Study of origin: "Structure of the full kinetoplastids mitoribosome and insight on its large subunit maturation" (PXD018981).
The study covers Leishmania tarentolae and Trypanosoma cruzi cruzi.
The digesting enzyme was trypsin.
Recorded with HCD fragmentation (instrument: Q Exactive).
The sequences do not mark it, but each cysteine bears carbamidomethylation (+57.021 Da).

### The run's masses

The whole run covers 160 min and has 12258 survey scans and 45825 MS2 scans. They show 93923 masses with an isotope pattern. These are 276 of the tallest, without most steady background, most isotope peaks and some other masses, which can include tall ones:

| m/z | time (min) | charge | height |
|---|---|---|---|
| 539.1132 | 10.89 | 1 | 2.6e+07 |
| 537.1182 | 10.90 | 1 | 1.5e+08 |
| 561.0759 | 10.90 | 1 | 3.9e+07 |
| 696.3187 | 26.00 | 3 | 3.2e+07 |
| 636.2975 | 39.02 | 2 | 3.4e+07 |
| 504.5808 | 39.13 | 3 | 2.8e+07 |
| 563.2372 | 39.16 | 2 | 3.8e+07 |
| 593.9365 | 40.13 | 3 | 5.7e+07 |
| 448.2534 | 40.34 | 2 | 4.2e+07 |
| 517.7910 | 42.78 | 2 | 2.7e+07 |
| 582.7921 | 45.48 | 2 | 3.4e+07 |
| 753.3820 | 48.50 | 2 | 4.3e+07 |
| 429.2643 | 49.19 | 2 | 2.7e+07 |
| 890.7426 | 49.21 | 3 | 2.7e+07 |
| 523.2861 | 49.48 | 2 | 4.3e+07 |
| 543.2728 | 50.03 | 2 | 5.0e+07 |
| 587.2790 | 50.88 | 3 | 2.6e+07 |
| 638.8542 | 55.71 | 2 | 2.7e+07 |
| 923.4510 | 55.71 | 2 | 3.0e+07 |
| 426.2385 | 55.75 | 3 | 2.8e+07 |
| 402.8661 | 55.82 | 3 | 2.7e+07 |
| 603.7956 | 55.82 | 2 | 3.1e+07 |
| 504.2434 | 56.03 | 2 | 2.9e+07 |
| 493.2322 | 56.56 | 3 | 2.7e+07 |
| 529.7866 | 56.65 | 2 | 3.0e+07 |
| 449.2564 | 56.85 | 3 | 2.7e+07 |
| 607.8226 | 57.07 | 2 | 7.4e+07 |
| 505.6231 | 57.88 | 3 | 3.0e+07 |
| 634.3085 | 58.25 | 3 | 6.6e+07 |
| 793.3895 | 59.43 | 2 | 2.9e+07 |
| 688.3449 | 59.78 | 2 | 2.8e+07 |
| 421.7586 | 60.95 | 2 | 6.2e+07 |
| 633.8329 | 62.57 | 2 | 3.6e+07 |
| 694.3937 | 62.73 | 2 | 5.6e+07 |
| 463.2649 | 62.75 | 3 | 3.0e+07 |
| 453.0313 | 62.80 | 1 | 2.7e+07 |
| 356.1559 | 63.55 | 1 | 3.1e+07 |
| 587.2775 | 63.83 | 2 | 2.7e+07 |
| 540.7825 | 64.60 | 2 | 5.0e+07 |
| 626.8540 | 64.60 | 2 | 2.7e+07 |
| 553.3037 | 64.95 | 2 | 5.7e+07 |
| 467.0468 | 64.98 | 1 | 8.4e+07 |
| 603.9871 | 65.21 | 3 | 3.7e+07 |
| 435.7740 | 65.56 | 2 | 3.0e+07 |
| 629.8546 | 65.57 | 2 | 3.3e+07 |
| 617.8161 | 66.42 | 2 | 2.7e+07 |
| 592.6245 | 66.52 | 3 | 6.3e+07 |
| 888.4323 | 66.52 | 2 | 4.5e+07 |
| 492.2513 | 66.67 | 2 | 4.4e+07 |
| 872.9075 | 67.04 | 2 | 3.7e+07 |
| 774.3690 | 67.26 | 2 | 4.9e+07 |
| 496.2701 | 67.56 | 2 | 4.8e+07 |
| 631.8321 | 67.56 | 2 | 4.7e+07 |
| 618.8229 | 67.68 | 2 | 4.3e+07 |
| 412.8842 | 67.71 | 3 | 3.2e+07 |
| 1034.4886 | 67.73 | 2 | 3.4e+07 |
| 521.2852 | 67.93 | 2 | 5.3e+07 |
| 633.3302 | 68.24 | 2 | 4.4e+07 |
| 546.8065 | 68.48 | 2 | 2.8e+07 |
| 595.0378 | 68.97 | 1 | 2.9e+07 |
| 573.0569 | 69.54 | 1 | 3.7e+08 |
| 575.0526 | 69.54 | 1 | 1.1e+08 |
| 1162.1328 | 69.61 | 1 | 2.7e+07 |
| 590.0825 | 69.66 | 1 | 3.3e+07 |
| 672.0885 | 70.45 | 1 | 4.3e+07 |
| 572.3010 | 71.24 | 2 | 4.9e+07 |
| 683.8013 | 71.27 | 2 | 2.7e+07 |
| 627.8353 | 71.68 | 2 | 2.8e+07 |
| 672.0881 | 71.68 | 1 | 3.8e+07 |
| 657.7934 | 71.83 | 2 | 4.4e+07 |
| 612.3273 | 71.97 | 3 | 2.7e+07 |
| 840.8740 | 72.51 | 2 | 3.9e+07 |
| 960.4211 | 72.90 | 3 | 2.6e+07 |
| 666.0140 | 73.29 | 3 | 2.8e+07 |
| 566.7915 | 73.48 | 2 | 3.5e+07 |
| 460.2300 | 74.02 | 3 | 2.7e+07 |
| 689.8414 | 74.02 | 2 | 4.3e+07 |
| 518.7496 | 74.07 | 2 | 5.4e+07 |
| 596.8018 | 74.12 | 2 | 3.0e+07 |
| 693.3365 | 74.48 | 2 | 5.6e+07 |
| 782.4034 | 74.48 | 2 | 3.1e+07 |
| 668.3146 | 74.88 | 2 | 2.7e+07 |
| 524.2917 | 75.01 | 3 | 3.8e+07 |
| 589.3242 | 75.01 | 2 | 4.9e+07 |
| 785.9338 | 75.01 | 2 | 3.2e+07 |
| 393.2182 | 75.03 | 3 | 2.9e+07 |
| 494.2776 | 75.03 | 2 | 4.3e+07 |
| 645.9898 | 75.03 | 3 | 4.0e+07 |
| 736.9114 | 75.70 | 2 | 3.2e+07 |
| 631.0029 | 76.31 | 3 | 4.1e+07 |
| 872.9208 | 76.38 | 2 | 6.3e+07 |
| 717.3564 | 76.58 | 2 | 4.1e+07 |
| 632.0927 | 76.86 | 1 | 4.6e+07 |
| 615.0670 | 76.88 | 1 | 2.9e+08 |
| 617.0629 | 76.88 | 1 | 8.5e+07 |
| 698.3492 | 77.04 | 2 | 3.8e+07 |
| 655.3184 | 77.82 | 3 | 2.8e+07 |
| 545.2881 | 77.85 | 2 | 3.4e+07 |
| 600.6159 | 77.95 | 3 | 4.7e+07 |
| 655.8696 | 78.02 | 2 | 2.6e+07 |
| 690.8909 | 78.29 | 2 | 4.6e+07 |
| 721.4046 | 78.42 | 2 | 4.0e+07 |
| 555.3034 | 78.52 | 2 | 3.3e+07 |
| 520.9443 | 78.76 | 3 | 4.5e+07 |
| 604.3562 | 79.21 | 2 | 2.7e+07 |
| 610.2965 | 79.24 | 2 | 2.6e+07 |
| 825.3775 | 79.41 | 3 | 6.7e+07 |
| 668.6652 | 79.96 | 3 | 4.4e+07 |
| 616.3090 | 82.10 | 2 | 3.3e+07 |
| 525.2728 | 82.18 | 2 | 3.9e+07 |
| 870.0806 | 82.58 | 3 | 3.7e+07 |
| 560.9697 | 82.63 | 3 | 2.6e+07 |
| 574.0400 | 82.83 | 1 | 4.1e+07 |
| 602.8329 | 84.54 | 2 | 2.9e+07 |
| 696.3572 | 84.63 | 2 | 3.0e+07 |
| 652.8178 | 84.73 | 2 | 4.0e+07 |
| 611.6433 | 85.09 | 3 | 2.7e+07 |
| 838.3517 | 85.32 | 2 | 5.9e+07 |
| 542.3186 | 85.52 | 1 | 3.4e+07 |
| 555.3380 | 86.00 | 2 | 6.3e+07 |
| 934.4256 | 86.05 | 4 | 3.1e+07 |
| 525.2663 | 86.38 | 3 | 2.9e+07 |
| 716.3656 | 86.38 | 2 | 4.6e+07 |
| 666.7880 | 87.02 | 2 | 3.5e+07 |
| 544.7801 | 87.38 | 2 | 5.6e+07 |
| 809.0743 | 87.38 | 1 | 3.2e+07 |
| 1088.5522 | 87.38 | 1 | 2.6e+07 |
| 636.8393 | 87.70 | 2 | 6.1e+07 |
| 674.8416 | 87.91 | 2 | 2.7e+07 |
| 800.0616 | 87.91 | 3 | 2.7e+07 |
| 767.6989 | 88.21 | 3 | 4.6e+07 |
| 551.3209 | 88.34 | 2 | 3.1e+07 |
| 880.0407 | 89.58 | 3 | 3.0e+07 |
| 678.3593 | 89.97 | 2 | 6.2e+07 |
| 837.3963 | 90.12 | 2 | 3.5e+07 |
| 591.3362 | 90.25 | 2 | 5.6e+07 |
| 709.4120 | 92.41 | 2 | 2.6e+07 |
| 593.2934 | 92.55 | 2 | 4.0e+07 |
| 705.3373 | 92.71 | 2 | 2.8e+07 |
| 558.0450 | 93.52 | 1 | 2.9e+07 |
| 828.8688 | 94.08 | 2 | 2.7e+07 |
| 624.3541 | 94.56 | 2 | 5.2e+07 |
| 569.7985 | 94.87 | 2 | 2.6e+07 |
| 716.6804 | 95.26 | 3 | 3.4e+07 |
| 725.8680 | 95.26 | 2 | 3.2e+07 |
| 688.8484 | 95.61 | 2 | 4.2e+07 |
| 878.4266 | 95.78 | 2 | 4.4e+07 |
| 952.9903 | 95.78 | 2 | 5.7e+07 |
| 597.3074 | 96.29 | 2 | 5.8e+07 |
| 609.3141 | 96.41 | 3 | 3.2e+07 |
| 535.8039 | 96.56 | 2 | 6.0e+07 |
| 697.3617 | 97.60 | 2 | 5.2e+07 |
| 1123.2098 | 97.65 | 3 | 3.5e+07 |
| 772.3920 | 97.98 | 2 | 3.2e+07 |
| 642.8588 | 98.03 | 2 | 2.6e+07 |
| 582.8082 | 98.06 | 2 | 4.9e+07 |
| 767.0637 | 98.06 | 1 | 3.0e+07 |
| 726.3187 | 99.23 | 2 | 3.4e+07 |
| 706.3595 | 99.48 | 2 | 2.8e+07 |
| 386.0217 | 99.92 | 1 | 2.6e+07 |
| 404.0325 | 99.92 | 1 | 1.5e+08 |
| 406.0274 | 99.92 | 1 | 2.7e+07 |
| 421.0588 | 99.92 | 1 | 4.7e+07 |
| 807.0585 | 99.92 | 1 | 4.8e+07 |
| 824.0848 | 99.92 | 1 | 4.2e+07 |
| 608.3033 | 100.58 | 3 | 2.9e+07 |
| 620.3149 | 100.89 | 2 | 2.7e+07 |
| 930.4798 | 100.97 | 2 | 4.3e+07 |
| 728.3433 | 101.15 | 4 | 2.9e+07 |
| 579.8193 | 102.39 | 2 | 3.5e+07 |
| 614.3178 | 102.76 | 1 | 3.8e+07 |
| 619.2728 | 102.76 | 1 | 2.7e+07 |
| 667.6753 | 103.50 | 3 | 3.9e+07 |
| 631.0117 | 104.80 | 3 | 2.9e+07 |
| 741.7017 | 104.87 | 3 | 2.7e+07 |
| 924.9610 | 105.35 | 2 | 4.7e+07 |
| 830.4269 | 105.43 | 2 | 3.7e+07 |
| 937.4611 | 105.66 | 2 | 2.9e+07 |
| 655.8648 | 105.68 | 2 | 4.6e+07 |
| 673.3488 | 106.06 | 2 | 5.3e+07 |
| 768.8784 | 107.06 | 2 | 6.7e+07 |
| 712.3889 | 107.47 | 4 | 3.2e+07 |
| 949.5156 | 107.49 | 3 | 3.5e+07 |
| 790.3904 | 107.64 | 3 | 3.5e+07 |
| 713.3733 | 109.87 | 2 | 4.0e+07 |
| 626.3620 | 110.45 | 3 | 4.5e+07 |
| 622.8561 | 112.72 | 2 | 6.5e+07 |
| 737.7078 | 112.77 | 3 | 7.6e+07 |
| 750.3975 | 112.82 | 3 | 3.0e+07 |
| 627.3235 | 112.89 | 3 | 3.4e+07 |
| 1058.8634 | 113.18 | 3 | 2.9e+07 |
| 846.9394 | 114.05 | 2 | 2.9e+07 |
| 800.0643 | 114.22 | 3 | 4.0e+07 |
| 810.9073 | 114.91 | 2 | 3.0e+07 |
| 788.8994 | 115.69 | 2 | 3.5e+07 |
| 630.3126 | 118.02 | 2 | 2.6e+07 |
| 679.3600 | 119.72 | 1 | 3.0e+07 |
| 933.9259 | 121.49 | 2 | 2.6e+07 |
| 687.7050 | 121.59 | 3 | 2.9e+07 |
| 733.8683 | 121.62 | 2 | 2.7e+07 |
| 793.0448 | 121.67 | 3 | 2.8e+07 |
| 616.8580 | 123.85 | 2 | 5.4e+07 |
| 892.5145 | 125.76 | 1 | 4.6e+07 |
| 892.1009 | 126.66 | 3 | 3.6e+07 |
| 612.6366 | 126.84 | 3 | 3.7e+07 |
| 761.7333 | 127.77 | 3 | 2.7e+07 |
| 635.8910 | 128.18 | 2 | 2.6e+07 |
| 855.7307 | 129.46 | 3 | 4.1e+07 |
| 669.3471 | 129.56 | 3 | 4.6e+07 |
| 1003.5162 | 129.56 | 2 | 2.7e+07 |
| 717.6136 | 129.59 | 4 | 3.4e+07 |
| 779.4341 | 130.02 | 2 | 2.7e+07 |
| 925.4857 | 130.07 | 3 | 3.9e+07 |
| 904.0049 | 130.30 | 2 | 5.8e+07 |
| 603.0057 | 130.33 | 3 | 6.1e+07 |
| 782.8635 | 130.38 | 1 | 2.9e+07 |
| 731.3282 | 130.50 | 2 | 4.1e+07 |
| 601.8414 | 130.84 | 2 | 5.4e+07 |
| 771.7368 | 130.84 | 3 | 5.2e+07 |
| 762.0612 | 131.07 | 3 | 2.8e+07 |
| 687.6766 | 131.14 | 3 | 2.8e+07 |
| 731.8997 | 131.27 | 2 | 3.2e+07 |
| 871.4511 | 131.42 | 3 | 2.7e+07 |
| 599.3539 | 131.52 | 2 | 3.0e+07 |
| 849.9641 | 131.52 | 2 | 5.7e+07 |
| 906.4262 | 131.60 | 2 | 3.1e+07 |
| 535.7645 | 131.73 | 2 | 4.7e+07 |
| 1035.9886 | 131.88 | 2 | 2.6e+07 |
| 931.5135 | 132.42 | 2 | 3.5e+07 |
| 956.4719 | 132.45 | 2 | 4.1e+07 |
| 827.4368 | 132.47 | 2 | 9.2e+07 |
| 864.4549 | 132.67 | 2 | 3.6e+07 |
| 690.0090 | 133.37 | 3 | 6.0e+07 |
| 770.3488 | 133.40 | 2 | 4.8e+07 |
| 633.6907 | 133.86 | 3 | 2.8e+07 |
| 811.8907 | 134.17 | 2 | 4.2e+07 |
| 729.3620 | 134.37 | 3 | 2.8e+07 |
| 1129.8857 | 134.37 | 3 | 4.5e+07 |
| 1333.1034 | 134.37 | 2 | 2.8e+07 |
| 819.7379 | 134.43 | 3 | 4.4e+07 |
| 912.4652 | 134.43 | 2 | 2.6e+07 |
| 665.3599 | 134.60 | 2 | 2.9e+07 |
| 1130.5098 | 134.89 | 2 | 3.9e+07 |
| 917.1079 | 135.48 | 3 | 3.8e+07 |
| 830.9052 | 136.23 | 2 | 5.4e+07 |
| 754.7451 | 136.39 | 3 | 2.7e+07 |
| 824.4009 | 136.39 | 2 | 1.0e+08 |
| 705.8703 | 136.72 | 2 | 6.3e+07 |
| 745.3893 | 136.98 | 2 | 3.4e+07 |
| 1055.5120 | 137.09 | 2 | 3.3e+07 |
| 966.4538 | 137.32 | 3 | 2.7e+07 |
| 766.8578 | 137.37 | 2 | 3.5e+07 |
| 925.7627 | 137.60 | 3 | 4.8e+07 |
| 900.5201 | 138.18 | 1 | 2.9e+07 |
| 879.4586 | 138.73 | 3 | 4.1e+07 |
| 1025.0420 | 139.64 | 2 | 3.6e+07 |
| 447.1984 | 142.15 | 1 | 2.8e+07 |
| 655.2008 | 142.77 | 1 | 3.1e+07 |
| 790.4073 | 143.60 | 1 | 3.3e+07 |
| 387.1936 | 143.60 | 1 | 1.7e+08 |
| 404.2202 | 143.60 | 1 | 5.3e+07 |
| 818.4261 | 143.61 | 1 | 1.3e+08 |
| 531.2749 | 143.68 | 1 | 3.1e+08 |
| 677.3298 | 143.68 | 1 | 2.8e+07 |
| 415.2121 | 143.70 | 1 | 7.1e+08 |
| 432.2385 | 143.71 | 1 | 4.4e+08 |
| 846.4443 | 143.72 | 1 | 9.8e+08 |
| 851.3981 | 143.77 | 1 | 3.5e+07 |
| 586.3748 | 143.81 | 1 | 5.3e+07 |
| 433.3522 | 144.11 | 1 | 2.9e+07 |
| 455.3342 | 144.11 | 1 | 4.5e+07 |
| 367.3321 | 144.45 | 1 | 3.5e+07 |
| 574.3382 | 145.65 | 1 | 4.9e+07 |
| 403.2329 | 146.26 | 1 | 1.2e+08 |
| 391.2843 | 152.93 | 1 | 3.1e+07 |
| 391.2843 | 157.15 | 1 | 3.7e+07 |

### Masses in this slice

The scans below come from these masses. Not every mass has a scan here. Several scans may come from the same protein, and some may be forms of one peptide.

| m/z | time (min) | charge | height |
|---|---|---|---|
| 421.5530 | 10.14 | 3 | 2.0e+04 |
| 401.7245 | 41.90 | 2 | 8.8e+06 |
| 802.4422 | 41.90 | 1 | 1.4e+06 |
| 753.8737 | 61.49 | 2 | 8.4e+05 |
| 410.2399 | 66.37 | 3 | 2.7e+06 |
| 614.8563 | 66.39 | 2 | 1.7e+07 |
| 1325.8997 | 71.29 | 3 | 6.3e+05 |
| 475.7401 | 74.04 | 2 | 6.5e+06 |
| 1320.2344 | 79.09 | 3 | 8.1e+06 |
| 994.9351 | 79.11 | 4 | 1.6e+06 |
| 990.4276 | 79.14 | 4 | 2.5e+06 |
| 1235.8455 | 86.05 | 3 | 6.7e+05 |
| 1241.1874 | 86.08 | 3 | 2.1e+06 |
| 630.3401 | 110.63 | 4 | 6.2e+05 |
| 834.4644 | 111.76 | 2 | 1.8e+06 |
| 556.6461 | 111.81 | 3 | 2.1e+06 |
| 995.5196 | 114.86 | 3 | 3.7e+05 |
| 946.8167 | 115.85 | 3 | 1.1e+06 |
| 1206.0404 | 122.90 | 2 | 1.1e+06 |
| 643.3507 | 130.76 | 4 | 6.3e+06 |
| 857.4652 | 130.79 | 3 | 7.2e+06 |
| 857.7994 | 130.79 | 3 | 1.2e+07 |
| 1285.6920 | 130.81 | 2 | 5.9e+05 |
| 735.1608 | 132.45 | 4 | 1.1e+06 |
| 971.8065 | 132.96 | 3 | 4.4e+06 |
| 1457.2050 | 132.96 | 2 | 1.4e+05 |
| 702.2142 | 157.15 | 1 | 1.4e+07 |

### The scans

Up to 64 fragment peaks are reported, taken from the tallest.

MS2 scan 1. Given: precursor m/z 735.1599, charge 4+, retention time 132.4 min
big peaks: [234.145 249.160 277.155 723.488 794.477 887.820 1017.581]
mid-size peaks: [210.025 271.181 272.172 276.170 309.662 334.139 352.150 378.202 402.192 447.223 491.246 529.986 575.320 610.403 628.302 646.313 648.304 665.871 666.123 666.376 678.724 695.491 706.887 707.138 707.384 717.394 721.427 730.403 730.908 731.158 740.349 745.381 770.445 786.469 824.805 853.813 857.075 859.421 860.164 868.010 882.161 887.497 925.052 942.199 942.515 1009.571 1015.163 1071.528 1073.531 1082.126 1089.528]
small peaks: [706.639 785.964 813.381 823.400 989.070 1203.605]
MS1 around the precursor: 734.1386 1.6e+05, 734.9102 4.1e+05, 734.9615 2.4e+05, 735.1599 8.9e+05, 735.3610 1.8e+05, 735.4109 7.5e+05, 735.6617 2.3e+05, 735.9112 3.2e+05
Hits: {"LYTSYFKGELFPNQLVRPLERLPR as its M+1 isotope": "99%"}
From: Uncharacterized protein (LtaPh_3026500, A0A640KMQ3)
Peaks accounted for:
272.172	y2
271.181	y4++
794.477	y13++
529.986	y13+++
868.010	y14++
989.070	y16++
1017.581	y17++
678.724	y17+++
721.427	y18+++
770.445	y19+++
824.805	y20+++
853.813	y21+++
887.497	y22+++
665.871	y22++++
706.639	y23++++
277.155	b2
378.202	b3
628.302	b5
1089.528	b9
785.964	y13-NH3++
447.223	b4-H2O
1071.528	b9-H2O
249.160	a2
730.403	parent-H2O++++
276.170	int. FK
334.139	int. YTS-H2O
352.150	int. YTS
666.123	y22++++ iso1
666.376	y22++++ iso2
706.887	y23++++ iso1
707.138	y23++++ iso2
707.384	y23++++ iso3
786.469	y13-NH3++ iso1

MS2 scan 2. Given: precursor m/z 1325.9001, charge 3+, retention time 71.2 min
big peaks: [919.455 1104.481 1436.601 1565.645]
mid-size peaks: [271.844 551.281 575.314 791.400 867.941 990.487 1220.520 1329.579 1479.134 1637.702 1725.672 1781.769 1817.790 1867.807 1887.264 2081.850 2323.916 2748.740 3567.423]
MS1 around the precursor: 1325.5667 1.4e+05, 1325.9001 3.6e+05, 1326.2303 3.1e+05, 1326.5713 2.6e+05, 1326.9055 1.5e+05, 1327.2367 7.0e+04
Hits: {"VREGEEM[+15.9949]EGAPQTSATTSETSGSAESEDDAGATDSEIAR as its M+1 isotope": "90%"}
From: Uncharacterized protein (LtaPh_1513400, A0A640KIL4)
Peaks accounted for:
575.314	y5
791.400	y7
919.455	y9
990.487	y10
1220.520	y12
1436.601	y14
1565.645	y15
1867.807	y19
1104.481	b10
1329.579	b12

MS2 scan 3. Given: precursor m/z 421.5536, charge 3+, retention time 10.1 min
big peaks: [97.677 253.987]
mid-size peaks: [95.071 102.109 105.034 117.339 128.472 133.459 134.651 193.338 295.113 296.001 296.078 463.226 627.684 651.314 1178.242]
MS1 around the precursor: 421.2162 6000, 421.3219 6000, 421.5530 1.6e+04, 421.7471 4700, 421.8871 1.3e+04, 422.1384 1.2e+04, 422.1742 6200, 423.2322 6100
Hits: {"KGQQVATSSNSR": "60%"}
From: Uncharacterized protein (LtaPh_3026500, A0A640KMQ3), if the peptide is right
Peaks accounted for:
463.226	y4
651.314	y6

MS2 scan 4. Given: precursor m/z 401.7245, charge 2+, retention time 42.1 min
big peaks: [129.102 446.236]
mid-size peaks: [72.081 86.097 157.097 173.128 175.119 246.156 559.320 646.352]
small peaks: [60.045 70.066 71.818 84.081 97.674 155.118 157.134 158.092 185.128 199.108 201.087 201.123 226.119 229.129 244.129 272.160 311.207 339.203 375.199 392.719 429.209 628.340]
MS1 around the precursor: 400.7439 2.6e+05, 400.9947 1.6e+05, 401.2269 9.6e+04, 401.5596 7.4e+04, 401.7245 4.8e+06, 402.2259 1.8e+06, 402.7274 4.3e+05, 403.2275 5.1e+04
Hits: {"GVSLAEAR": "99%"}
From: Uncharacterized protein (LtaPh_3026500, A0A640KMQ3)
Peaks accounted for:
175.119	y1
246.156	y2
375.199	y3
446.236	y4
559.320	y5
646.352	y6
157.097	b2
244.129	b3
158.092	y1-NH3
229.129	y2-NH3
429.209	y4-NH3
226.119	b3-H2O
339.203	b4-H2O
129.102	a2
392.719	parent-H2O++
157.134	int. LA-CO
173.128	int. SL-CO
185.128	int. LA
201.087	int. AE
201.123	int. SL
272.160	int. SLA
60.045	immonium S
72.081	immonium V
86.097	immonium L/I

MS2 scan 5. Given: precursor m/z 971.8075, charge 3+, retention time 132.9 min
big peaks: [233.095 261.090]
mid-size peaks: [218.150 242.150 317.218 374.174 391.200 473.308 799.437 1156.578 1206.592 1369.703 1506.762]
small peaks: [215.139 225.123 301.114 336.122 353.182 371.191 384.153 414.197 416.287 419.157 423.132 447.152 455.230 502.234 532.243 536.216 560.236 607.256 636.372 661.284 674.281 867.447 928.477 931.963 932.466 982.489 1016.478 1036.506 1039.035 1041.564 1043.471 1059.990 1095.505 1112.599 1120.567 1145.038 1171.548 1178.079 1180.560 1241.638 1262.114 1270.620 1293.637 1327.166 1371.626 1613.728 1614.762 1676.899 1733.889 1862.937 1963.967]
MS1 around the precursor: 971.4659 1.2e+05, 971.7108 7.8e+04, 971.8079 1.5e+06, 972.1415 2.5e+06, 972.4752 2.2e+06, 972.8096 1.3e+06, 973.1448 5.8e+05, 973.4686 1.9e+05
Hits: {"MELQGDYLTEGGLHQEALEYYGVVAK": "99%"}
From: Uncharacterized protein (LtaPh_3026500, A0A640KMQ3)
Peaks accounted for:
218.150	y2
317.218	y3
416.287	y4
473.308	y5
636.372	y6
799.437	y7
928.477	y8
1041.564	y9
1112.599	y10
1241.638	y11
1369.703	y12
1506.762	y13
1733.889	y16
867.447	y16++
1862.937	y17
931.963	y17++
1963.967	y18
982.489	y18++
1039.035	y19++
1120.567	y20++
1178.079	y21++
1206.592	y22++
1270.620	y23++
1327.166	y24++
261.090	b2
374.174	b3
502.234	b4
674.281	b6
1262.114	y23-NH3++
233.095	a2
215.139	int. LT
242.150	int. LQ
301.114	int. QGD
336.122	int. GDY
353.182	int. ELQ-H2O
371.191	int. ELQ
384.153	int. YYG
414.197	int. LQGD
932.466	y17++ iso1

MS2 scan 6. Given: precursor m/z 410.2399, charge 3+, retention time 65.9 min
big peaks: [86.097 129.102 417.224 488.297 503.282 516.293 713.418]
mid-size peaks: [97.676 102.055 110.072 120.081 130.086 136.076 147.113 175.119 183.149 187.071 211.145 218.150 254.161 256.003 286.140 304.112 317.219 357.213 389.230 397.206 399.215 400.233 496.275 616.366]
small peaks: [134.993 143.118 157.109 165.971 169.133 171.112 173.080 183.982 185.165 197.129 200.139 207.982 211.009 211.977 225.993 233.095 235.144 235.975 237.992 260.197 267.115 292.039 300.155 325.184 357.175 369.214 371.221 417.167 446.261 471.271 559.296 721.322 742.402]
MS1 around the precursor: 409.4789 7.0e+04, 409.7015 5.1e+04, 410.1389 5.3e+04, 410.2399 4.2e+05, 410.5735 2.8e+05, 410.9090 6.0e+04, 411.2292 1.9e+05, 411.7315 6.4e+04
Hits: {"RPYVPLGEVAK": "99%"}
From: Uncharacterized protein (LtaPh_3026500, A0A640KMQ3)
Peaks accounted for:
147.113	y1
218.150	y2
317.219	y3
446.261	y4
503.282	y5
616.366	y6
713.418	y7
357.213	y7++
254.161	b2
417.224	b3
516.293	b4
129.102	y1-H2O
130.086	y1-NH3
200.139	y2-H2O
399.215	b3-H2O
389.230	a3
488.297	a4
143.118	int. LG-CO
169.133	int. VP-CO
171.112	int. LG
183.149	int. PL-CO
187.071	int. GE
197.129	int. VP
211.145	int. PL
286.140	int. GEV
300.155	int. LGE
357.175	int. GEVA
397.206	int. PLGE
496.275	int. PLGEV
86.097	immonium L/I
102.055	immonium E
136.076	immonium Y

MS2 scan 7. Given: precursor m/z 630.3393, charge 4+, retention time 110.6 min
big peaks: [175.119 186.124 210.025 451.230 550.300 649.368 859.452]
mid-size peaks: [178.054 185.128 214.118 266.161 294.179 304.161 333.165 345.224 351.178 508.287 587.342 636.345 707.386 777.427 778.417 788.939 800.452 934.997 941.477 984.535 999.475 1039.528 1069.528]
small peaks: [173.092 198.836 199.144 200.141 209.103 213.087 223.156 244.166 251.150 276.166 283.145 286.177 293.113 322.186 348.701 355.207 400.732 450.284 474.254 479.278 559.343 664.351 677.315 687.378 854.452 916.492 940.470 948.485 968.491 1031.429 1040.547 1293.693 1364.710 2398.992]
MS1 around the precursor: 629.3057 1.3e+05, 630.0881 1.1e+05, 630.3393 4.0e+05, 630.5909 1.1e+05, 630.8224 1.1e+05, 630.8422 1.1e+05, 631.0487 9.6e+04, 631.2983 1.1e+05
Hits: none found

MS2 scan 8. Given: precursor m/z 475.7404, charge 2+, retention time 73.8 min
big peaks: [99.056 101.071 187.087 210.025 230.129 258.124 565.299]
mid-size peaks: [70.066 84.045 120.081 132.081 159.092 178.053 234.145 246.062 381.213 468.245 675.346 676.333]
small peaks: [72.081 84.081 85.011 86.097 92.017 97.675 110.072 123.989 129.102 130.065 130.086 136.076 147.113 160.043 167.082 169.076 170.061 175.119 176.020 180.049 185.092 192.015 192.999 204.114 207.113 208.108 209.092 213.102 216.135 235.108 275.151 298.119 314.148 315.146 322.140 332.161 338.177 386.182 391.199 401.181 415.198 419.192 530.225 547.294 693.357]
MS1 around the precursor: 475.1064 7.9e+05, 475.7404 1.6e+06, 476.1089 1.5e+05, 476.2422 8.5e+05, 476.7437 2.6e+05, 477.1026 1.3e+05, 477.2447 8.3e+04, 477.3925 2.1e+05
Hits: {"FSPTHFSK": "30%"}
From: HECT domain-containing protein (C3747_115g193, A0A2V2WEY7, Trypanosoma cruzi), if the peptide is right
Peaks accounted for:
147.113	y1
234.145	y2
381.213	y3
235.108	b2
332.161	b3
129.102	y1-H2O
130.086	y1-NH3
216.135	y2-H2O
314.148	b3-H2O
415.198	b4-H2O
207.113	a2
70.066	immonium P
84.081	immonium K-NH3
110.072	immonium H
120.081	immonium F

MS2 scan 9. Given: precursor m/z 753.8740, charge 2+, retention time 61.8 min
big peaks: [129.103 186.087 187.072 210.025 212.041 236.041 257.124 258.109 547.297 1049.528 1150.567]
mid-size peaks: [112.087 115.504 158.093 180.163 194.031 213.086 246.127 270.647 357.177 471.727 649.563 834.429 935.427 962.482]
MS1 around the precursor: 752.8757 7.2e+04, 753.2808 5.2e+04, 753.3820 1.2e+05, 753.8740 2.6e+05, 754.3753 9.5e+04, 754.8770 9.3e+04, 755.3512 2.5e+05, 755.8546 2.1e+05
Hits: {"N[+0.9840]AAVTSGATASAAAASGK": "80%"}
From: Uncharacterized protein (LtaPh_1513400, A0A640KIL4), if the peptide is right
Peaks accounted for:
834.429	y10
962.482	y12
1049.528	y13
1150.567	y14
187.072	b2
258.109	b3
357.177	b4
129.103	y1-H2O

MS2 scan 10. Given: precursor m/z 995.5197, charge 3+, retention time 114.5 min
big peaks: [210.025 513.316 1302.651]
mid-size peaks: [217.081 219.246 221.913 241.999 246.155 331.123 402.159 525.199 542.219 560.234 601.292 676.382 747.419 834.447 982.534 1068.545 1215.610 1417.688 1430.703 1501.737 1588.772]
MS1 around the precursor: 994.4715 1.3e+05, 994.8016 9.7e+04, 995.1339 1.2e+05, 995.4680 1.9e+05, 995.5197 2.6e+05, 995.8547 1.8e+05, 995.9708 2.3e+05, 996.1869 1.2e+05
Hits: no peptide assigned
Seems to contain ions of: TDNASAQSFSFSAYPAVAR (2+, m/z 995.47): b2 217.081, y2 246.155, b3 331.123, b4 402.159, y5 513.316, b6 560.234, y6 676.382, y7 747.419, y8 834.447, y10 1068.545, y11 1215.610, y12 1302.651, y13 1430.703, y14 1501.737, y15 1588.772

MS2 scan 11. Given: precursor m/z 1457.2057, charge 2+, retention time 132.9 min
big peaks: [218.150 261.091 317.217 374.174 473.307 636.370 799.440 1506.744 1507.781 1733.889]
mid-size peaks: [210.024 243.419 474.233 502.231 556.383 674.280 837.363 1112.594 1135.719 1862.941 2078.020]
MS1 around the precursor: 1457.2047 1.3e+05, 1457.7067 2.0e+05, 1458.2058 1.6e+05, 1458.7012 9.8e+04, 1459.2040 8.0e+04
The same neutral mass as scan 5, in a different charge state and at about the same time. Recurring here: that scan's y3, y5, y6, y7, y10, y13, y16 and y17.
Hits: {"MELQGDYLTEGGLHQEALEYYGVVAK": "99%"}
From: Uncharacterized protein (LtaPh_3026500, A0A640KMQ3)
Peaks accounted for:
218.150	y2
317.217	y3
473.307	y5
636.370	y6
799.440	y7
1112.594	y10
1506.744	y13
1733.889	y16
1862.941	y17
261.091	b2
374.174	b3
502.231	b4
674.280	b6

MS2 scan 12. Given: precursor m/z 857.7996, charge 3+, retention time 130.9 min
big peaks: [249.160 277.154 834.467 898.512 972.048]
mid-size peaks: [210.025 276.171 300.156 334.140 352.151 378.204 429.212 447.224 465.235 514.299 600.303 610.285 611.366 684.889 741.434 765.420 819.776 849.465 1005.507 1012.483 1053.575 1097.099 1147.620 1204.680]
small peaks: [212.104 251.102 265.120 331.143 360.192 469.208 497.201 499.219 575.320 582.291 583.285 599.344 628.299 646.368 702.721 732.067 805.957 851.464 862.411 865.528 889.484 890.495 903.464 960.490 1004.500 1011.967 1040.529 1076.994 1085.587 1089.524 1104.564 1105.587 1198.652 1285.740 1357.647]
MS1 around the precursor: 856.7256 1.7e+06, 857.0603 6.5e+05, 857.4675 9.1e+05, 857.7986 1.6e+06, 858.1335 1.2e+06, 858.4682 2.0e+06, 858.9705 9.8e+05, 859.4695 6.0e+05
Hits: {"LYTSYFKGELFPNQLVRPLER as its M+1 isotope": "99%"}
From: Uncharacterized protein (LtaPh_3026500, A0A640KMQ3)
Peaks accounted for:
514.299	y4
684.889	y11++
741.434	y12++
805.957	y13++
834.467	y14++
898.512	y15++
972.048	y16++
1053.575	y17++
1097.099	y18++
1147.620	y19++
765.420	y19+++
819.776	y20+++
277.154	b2
378.204	b3
465.235	b4
628.299	b5
903.464	b7
960.490	b8
1089.524	b9
1198.652	b20++
865.528	y7-NH3
1204.680	y10-NH3
360.192	b3-H2O
447.224	b4-H2O
610.285	b5-H2O
249.160	a2
600.303	a5
851.464	parent-H2O+++
212.104	int. PN
251.102	int. SY
265.120	int. YT
276.171	int. FK
300.156	int. GEL
334.140	int. YTS-H2O
352.151	int. YTS
499.219	int. TSYF

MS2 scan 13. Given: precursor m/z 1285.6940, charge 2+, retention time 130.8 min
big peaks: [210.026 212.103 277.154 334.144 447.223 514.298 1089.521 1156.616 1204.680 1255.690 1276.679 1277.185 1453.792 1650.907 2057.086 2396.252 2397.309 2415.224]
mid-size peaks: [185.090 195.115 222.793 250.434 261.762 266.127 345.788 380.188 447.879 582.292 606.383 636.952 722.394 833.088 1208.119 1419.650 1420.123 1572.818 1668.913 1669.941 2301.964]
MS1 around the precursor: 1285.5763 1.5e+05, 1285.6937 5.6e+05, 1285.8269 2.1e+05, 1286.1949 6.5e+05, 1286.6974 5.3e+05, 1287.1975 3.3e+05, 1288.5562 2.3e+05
Hits: {"LYTSYFKGELFPNQLVRPLER": "60%"}
From: Uncharacterized protein (LtaPh_3026500, A0A640KMQ3), if the peptide is right
Peaks accounted for:
514.298	y4
277.154	b2
1089.521	b9
2057.086	b17
2396.252	b20
1204.680	y10-NH3
1650.907	y14-NH3
447.223	b4-H2O
1276.679	parent-H2O++
1277.185	parent-NH3++

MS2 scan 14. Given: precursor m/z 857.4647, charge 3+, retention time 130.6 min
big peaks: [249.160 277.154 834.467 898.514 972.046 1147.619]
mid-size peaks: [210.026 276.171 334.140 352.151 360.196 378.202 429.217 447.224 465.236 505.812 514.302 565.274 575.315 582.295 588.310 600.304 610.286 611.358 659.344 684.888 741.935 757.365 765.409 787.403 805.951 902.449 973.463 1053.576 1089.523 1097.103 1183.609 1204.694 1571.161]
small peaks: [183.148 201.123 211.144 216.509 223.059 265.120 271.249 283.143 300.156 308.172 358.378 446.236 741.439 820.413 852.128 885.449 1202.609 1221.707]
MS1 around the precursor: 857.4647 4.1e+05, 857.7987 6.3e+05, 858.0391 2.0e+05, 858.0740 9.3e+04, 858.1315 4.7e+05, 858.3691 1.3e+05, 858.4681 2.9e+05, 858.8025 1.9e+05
Hits: {"LYTSYFKGELFPNQLVRPLER": "99%"}
From: Uncharacterized protein (LtaPh_3026500, A0A640KMQ3)
Peaks accounted for:
514.302	y4
505.812	y8++
1221.707	y10
611.358	y10++
684.888	y11++
741.439	y12++
805.951	y13++
834.467	y14++
898.514	y15++
972.046	y16++
1053.576	y17++
1097.103	y18++
1147.619	y19++
765.409	y19+++
277.154	b2
378.202	b3
465.236	b4
1089.523	b9
1202.609	b10
1204.694	y10-NH3
360.196	b3-H2O
447.224	b4-H2O
610.286	b5-H2O
757.365	b6-H2O
885.449	b7-H2O
249.160	a2
183.148	int. PL-CO
211.144	int. PL
265.120	int. YT
276.171	int. FK
300.156	int. GEL
334.140	int. YTS-H2O
352.151	int. YTS
741.935	y12++ iso1

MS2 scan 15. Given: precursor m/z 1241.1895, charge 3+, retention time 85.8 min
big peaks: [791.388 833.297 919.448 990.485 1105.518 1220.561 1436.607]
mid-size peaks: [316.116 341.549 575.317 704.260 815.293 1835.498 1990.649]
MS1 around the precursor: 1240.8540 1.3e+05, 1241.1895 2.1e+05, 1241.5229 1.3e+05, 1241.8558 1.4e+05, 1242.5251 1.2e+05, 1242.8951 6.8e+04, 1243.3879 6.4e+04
Hits: {"EGEEM[+15.9949]EGAPQTSATTSETSGSAESEDDAGATDSEIAR as its M+2 isotope": "50%", "EGEEMEGAP[+15.9949]QTSATTSETSGSAESEDDAGATDSEIAR as its M+2 isotope": "10%"}
The fragments leave the site open.
From: Uncharacterized protein (LtaPh_1513400, A0A640KIL4), if the peptide is right
Peaks accounted for (top candidate):
575.317	y5
791.388	y7
919.448	y9
990.485	y10
1105.518	y11
1220.561	y12
1436.607	y14
316.116	b3

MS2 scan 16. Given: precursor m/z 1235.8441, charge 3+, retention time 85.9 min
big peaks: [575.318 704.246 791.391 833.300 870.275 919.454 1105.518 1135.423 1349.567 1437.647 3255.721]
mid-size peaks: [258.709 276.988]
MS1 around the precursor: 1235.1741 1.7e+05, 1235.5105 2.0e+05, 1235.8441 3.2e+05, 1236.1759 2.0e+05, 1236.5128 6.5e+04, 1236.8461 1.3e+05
Hits: {"EGEEMEGAPQTSATTSETSGSAESEDDAGATDSEIAR as its M+2 isotope": "60%"}
From: Uncharacterized protein (LtaPh_1513400, A0A640KIL4), if the peptide is right
Peaks accounted for:
575.318	y5
791.391	y7
919.454	y9
1105.518	y11
833.300	b8

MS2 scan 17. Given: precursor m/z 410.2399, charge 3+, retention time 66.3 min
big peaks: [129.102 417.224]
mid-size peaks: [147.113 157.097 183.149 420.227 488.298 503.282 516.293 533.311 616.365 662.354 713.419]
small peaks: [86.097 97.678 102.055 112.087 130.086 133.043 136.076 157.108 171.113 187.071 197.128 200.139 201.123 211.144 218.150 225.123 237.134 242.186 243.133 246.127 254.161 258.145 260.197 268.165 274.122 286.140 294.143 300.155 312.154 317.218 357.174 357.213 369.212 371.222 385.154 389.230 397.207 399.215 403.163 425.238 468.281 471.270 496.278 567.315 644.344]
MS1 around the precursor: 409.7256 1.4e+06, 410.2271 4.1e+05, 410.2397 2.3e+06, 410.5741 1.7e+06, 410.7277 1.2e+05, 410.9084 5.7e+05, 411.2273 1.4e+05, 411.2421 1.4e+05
Same precursor as scan 6 and at about the same time. Recurring here: that scan's b4, y1, y2, y3, y5, y6, y7 and y7++.
Hits: {"RPYVPLGEVAK": "99%"}
From: Uncharacterized protein (LtaPh_3026500, A0A640KMQ3)
Peaks accounted for:
147.113	y1
218.150	y2
317.218	y3
503.282	y5
616.365	y6
713.419	y7
357.213	y7++
254.161	b2
417.224	b3
516.293	b4
129.102	y1-H2O
130.086	y1-NH3
200.139	y2-H2O
201.123	y2-NH3
237.134	b2-NH3
399.215	b3-H2O
389.230	a3
488.298	a4
268.165	int. PLG
300.155	int. LGE
357.174	int. GEVA
397.207	int. PLGE
496.278	int. PLGEV
567.315	int. PLGEVA
86.097	immonium L/I
102.055	immonium E
112.087	immonium R-NH3
136.076	immonium Y
Looks chimeric with: GVELCLK (2+, m/z 409.73): b2 157.097, y2 260.197, b3 286.140, y3 420.227, y4 533.311, y5 662.354

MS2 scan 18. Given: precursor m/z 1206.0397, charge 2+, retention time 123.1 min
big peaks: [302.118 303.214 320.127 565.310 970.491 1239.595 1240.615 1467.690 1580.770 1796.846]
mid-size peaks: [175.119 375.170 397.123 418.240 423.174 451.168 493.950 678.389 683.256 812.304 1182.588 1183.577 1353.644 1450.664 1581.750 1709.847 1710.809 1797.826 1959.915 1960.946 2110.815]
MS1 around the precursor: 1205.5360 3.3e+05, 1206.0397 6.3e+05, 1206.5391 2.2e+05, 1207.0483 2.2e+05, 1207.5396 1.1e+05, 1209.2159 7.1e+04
Hits: not identified
Seems to contain ions of: TSMMYSELNNGPDYELFDRK (2+, m/z 1205.54): y2 303.214, b3 320.127, y3 418.240, b4 451.168, y4 565.310, y5 678.389, y10 1239.595, y11 1353.644, y12 1467.690, y13 1580.770, y15 1796.846, y16 1959.915

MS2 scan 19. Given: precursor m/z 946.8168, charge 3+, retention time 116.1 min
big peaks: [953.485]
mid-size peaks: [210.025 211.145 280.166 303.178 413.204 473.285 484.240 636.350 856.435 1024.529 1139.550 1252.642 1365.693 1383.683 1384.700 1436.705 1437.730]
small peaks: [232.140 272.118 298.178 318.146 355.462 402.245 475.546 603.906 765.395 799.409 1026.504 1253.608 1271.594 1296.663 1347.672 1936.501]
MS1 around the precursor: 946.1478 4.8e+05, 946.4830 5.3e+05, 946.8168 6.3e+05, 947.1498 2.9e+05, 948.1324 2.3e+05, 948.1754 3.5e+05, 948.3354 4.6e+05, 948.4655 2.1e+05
Hits: unknown

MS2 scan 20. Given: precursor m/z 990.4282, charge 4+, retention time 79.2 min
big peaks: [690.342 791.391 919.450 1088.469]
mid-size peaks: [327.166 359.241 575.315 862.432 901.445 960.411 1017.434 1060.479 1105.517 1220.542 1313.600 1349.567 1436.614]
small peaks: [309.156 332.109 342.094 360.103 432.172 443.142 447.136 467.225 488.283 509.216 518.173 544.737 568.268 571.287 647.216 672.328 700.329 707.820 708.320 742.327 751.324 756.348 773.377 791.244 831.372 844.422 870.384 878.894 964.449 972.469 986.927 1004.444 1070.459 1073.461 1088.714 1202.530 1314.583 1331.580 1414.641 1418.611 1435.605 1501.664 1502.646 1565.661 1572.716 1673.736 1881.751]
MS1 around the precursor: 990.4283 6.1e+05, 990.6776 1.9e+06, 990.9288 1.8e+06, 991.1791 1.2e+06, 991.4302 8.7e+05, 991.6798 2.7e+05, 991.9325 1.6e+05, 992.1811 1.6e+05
Hits: {"VREGEEMEGAPQTSATTSETSGSAESEDDAGATDSEIAR": "98%"}
From: Uncharacterized protein (LtaPh_1513400, A0A640KIL4)
Peaks accounted for:
359.241	y3
488.283	y4
575.315	y5
690.342	y6
791.391	y7
862.432	y8
919.450	y9
1105.517	y11
1220.542	y12
1436.614	y14
1565.661	y15
571.287	b5
700.329	b6
831.372	b7
960.411	b8
1017.434	b9
509.216	b9++
1088.469	b10
544.737	b10++
1414.641	b13
707.820	b13++
1501.664	b14
1572.716	b15
1673.736	b16
672.328	y6-H2O
773.377	y7-H2O
844.422	y8-H2O
901.445	y9-H2O
972.469	y10-H2O
1202.530	y12-H2O
1331.580	y13-H2O
1418.611	y14-H2O
1070.459	b10-H2O
742.327	b14-H2O++
878.894	b17-H2O++
986.927	b19-H2O++
1060.479	a10
309.156	int. PQT-H2O
327.166	int. PQT
332.109	int. SED
342.094	int. EDD-H2O
360.103	int. EDD
447.136	int. SEDD
708.320	b13++ iso1

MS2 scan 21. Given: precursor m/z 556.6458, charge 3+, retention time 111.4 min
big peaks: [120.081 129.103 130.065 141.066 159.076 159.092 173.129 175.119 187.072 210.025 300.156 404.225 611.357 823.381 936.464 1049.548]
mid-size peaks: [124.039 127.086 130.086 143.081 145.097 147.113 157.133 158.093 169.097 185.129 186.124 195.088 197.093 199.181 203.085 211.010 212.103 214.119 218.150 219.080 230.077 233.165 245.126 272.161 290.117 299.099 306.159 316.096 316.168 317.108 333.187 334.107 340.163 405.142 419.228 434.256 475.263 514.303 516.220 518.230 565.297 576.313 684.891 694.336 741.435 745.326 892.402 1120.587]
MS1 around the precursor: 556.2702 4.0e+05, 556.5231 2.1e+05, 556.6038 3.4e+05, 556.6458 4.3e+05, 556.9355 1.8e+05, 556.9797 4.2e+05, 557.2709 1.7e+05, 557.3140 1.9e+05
Relative to scan 14, the neutral mass is about 902.46 Da lighter. Recurring here: that scan's y4, y10++, y11++ and y12++. Shifted by that mass: scan 14's b9 to 187.072 (b2 here), b10 to 300.156 (b3 here).
Hits: {"GELFPNQLVRPLER": "90%"}
From: Uncharacterized protein (LtaPh_3026500, A0A640KMQ3)
Peaks accounted for:
175.119	y1
514.303	y4
611.357	y10++
684.891	y11++
741.435	y12++
187.072	b2
300.156	b3
158.093	y1-NH3
159.076	a2
272.161	a3
340.163	int. PNQ
120.081	immonium F
Looks chimeric with: VNDSMALIEEMKMR (3+, m/z 556.27): b2 214.119, y2 306.159, y3 434.256, y4 565.297, y5 694.336, y6 823.381, y7 936.464, y8 1049.548, y9 1120.587

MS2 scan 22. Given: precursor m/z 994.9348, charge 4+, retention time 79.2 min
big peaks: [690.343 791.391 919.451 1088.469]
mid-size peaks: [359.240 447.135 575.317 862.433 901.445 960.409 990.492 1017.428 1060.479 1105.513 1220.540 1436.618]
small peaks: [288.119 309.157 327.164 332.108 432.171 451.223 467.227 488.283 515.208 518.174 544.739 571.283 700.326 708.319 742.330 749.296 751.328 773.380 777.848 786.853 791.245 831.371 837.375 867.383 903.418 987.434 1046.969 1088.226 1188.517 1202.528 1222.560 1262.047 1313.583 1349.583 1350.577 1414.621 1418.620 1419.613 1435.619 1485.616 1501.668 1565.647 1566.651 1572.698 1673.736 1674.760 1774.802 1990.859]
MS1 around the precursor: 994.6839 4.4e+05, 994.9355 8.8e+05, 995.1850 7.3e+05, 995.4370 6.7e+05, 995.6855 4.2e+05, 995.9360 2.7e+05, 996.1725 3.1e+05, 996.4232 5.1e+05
Hits: {"VREGEEMEGAP[+15.9949]QTSATTSETSGSAESEDDAGATDSEIAR as its M+2 isotope": "90%"}
From: Uncharacterized protein (LtaPh_1513400, A0A640KIL4)
Peaks accounted for:
359.240	y3
488.283	y4
575.317	y5
690.343	y6
791.391	y7
862.433	y8
919.451	y9
990.492	y10
1105.513	y11
1220.540	y12
1349.583	y13
1436.618	y14
1565.647	y15
571.283	b5
700.326	b6
831.371	b7
960.409	b8
1017.428	b9
1088.469	b10
544.739	b10++
773.380	y7-H2O
901.445	y9-H2O
451.223	y9-H2O++
1202.528	y12-H2O
1418.620	y14-H2O
1060.479	a10
288.119	int. SAE
332.108	int. SED
447.135	int. SEDD
1350.577	y13 iso1
1419.613	y14-H2O iso1
1566.651	y15 iso1

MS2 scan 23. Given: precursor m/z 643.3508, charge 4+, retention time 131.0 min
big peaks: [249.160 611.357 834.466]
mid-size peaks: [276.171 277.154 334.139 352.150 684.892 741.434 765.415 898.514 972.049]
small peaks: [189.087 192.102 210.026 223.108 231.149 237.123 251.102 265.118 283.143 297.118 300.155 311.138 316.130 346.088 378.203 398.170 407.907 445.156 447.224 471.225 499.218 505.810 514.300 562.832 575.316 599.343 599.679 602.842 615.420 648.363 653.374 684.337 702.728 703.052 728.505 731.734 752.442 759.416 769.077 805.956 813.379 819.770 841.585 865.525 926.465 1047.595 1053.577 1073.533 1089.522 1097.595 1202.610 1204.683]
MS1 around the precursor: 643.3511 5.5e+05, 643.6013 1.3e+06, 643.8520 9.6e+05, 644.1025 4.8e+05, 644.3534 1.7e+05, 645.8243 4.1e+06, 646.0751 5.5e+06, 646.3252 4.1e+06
Same neutral mass as scan 14, in a different charge state and at about the same time. The peaks in common include scan 14's y11++, y12++, y13++, y14++, y15++, y16++, y17++ and y19+++.
Hits: {"LYTSYFKGELFPNQLVRPLER": "99%"}
From: Uncharacterized protein (LtaPh_3026500, A0A640KMQ3)
Peaks accounted for:
514.300	y4
505.810	y8++
562.832	y9++
611.357	y10++
407.907	y10+++
684.892	y11++
741.434	y12++
805.956	y13++
834.466	y14++
898.514	y15++
599.343	y15+++
972.049	y16++
648.363	y16+++
1053.577	y17++
702.728	y17+++
731.734	y18+++
765.415	y19+++
819.770	y20+++
277.154	b2
378.203	b3
1089.522	b9
1202.610	b10
653.374	y5-NH3
752.442	y6-NH3
865.525	y7-NH3
1204.683	y10-NH3
602.842	y10-NH3++
447.224	b4-H2O
249.160	a2
189.087	int. TS
223.108	int. SY-CO
237.123	int. YT-CO
251.102	int. SY
265.118	int. YT
276.171	int. FK
283.143	int. YF-CO
300.155	int. GEL
311.138	int. YF
334.139	int. YTS-H2O
352.150	int. YTS
398.170	int. SYF
499.218	int. TSYF
599.679	y15+++ iso1

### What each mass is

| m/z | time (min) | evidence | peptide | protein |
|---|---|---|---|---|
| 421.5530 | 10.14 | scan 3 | KGQQVATSSNSR (uncertain) | Uncharacterized protein (A0A640KMQ3), if the peptide is right |
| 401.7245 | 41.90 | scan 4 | GVSLAEAR | Uncharacterized protein (A0A640KMQ3) |
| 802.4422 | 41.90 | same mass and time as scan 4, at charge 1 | GVSLAEAR | Uncharacterized protein (A0A640KMQ3) |
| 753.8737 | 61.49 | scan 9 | N[+0.9840]AAVTSGATASAAAASGK (uncertain) | Uncharacterized protein (A0A640KIL4), if the peptide is right |
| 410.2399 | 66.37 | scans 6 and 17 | RPYVPLGEVAK | Uncharacterized protein (A0A640KMQ3) |
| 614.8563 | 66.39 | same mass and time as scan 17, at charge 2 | RPYVPLGEVAK | Uncharacterized protein (A0A640KMQ3) |
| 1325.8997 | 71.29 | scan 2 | VREGEEM[+15.9949]EGAPQTSATTSETSGSAESEDDAGATDSEIAR as its M+1 isotope | Uncharacterized protein (A0A640KIL4) |
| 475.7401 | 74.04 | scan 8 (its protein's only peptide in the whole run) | FSPTHFSK (only a guess) | HECT domain-containing protein (A0A2V2WEY7), if the peptide is right (rests on one peptide) |
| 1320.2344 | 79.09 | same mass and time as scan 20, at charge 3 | VREGEEMEGAPQTSATTSETSGSAESEDDAGATDSEIAR | Uncharacterized protein (A0A640KIL4) |
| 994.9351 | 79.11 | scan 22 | VREGEEMEGAP[+15.9949]QTSATTSETSGSAESEDDAGATDSEIAR as its M+2 isotope | Uncharacterized protein (A0A640KIL4) |
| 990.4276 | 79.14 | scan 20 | VREGEEMEGAPQTSATTSETSGSAESEDDAGATDSEIAR | Uncharacterized protein (A0A640KIL4) |
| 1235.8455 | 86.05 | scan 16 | EGEEMEGAPQTSATTSETSGSAESEDDAGATDSEIAR as its M+2 isotope (uncertain) | Uncharacterized protein (A0A640KIL4), if the peptide is right |
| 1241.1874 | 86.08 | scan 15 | EGEEM[+15.9949]EGAPQTSATTSETSGSAESEDDAGATDSEIAR as its M+2 isotope (only a guess) | Uncharacterized protein (A0A640KIL4), if the peptide is right |
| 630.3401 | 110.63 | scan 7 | unknown | - |
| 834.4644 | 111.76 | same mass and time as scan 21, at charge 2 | GELFPNQLVRPLER | Uncharacterized protein (A0A640KMQ3) |
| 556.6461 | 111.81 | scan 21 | GELFPNQLVRPLER | Uncharacterized protein (A0A640KMQ3) |
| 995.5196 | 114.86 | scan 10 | unknown | - |
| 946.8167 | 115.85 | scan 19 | unknown | - |
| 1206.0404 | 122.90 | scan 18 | unknown | - |
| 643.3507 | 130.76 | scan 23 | LYTSYFKGELFPNQLVRPLER | Uncharacterized protein (A0A640KMQ3) |
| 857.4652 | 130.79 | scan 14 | LYTSYFKGELFPNQLVRPLER | Uncharacterized protein (A0A640KMQ3) |
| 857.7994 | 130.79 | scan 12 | LYTSYFKGELFPNQLVRPLER as its M+1 isotope | Uncharacterized protein (A0A640KMQ3) |
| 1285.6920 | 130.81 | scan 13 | LYTSYFKGELFPNQLVRPLER (uncertain) | Uncharacterized protein (A0A640KMQ3), if the peptide is right |
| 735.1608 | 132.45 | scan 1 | LYTSYFKGELFPNQLVRPLERLPR as its M+1 isotope | Uncharacterized protein (A0A640KMQ3) |
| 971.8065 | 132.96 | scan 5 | MELQGDYLTEGGLHQEALEYYGVVAK | Uncharacterized protein (A0A640KMQ3) |
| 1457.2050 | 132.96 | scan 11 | MELQGDYLTEGGLHQEALEYYGVVAK | Uncharacterized protein (A0A640KMQ3) |
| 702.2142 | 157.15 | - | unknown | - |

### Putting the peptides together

- Scans 1, 4, 5, 6, 11, 12, 14, 17, 21 and 23: 6 peptides of Uncharacterized protein (LtaPh_3026500, A0A640KMQ3). These scans cover residues 122-153 and 208-244 of its 515 residues. Scans 3 and 13 may belong here too.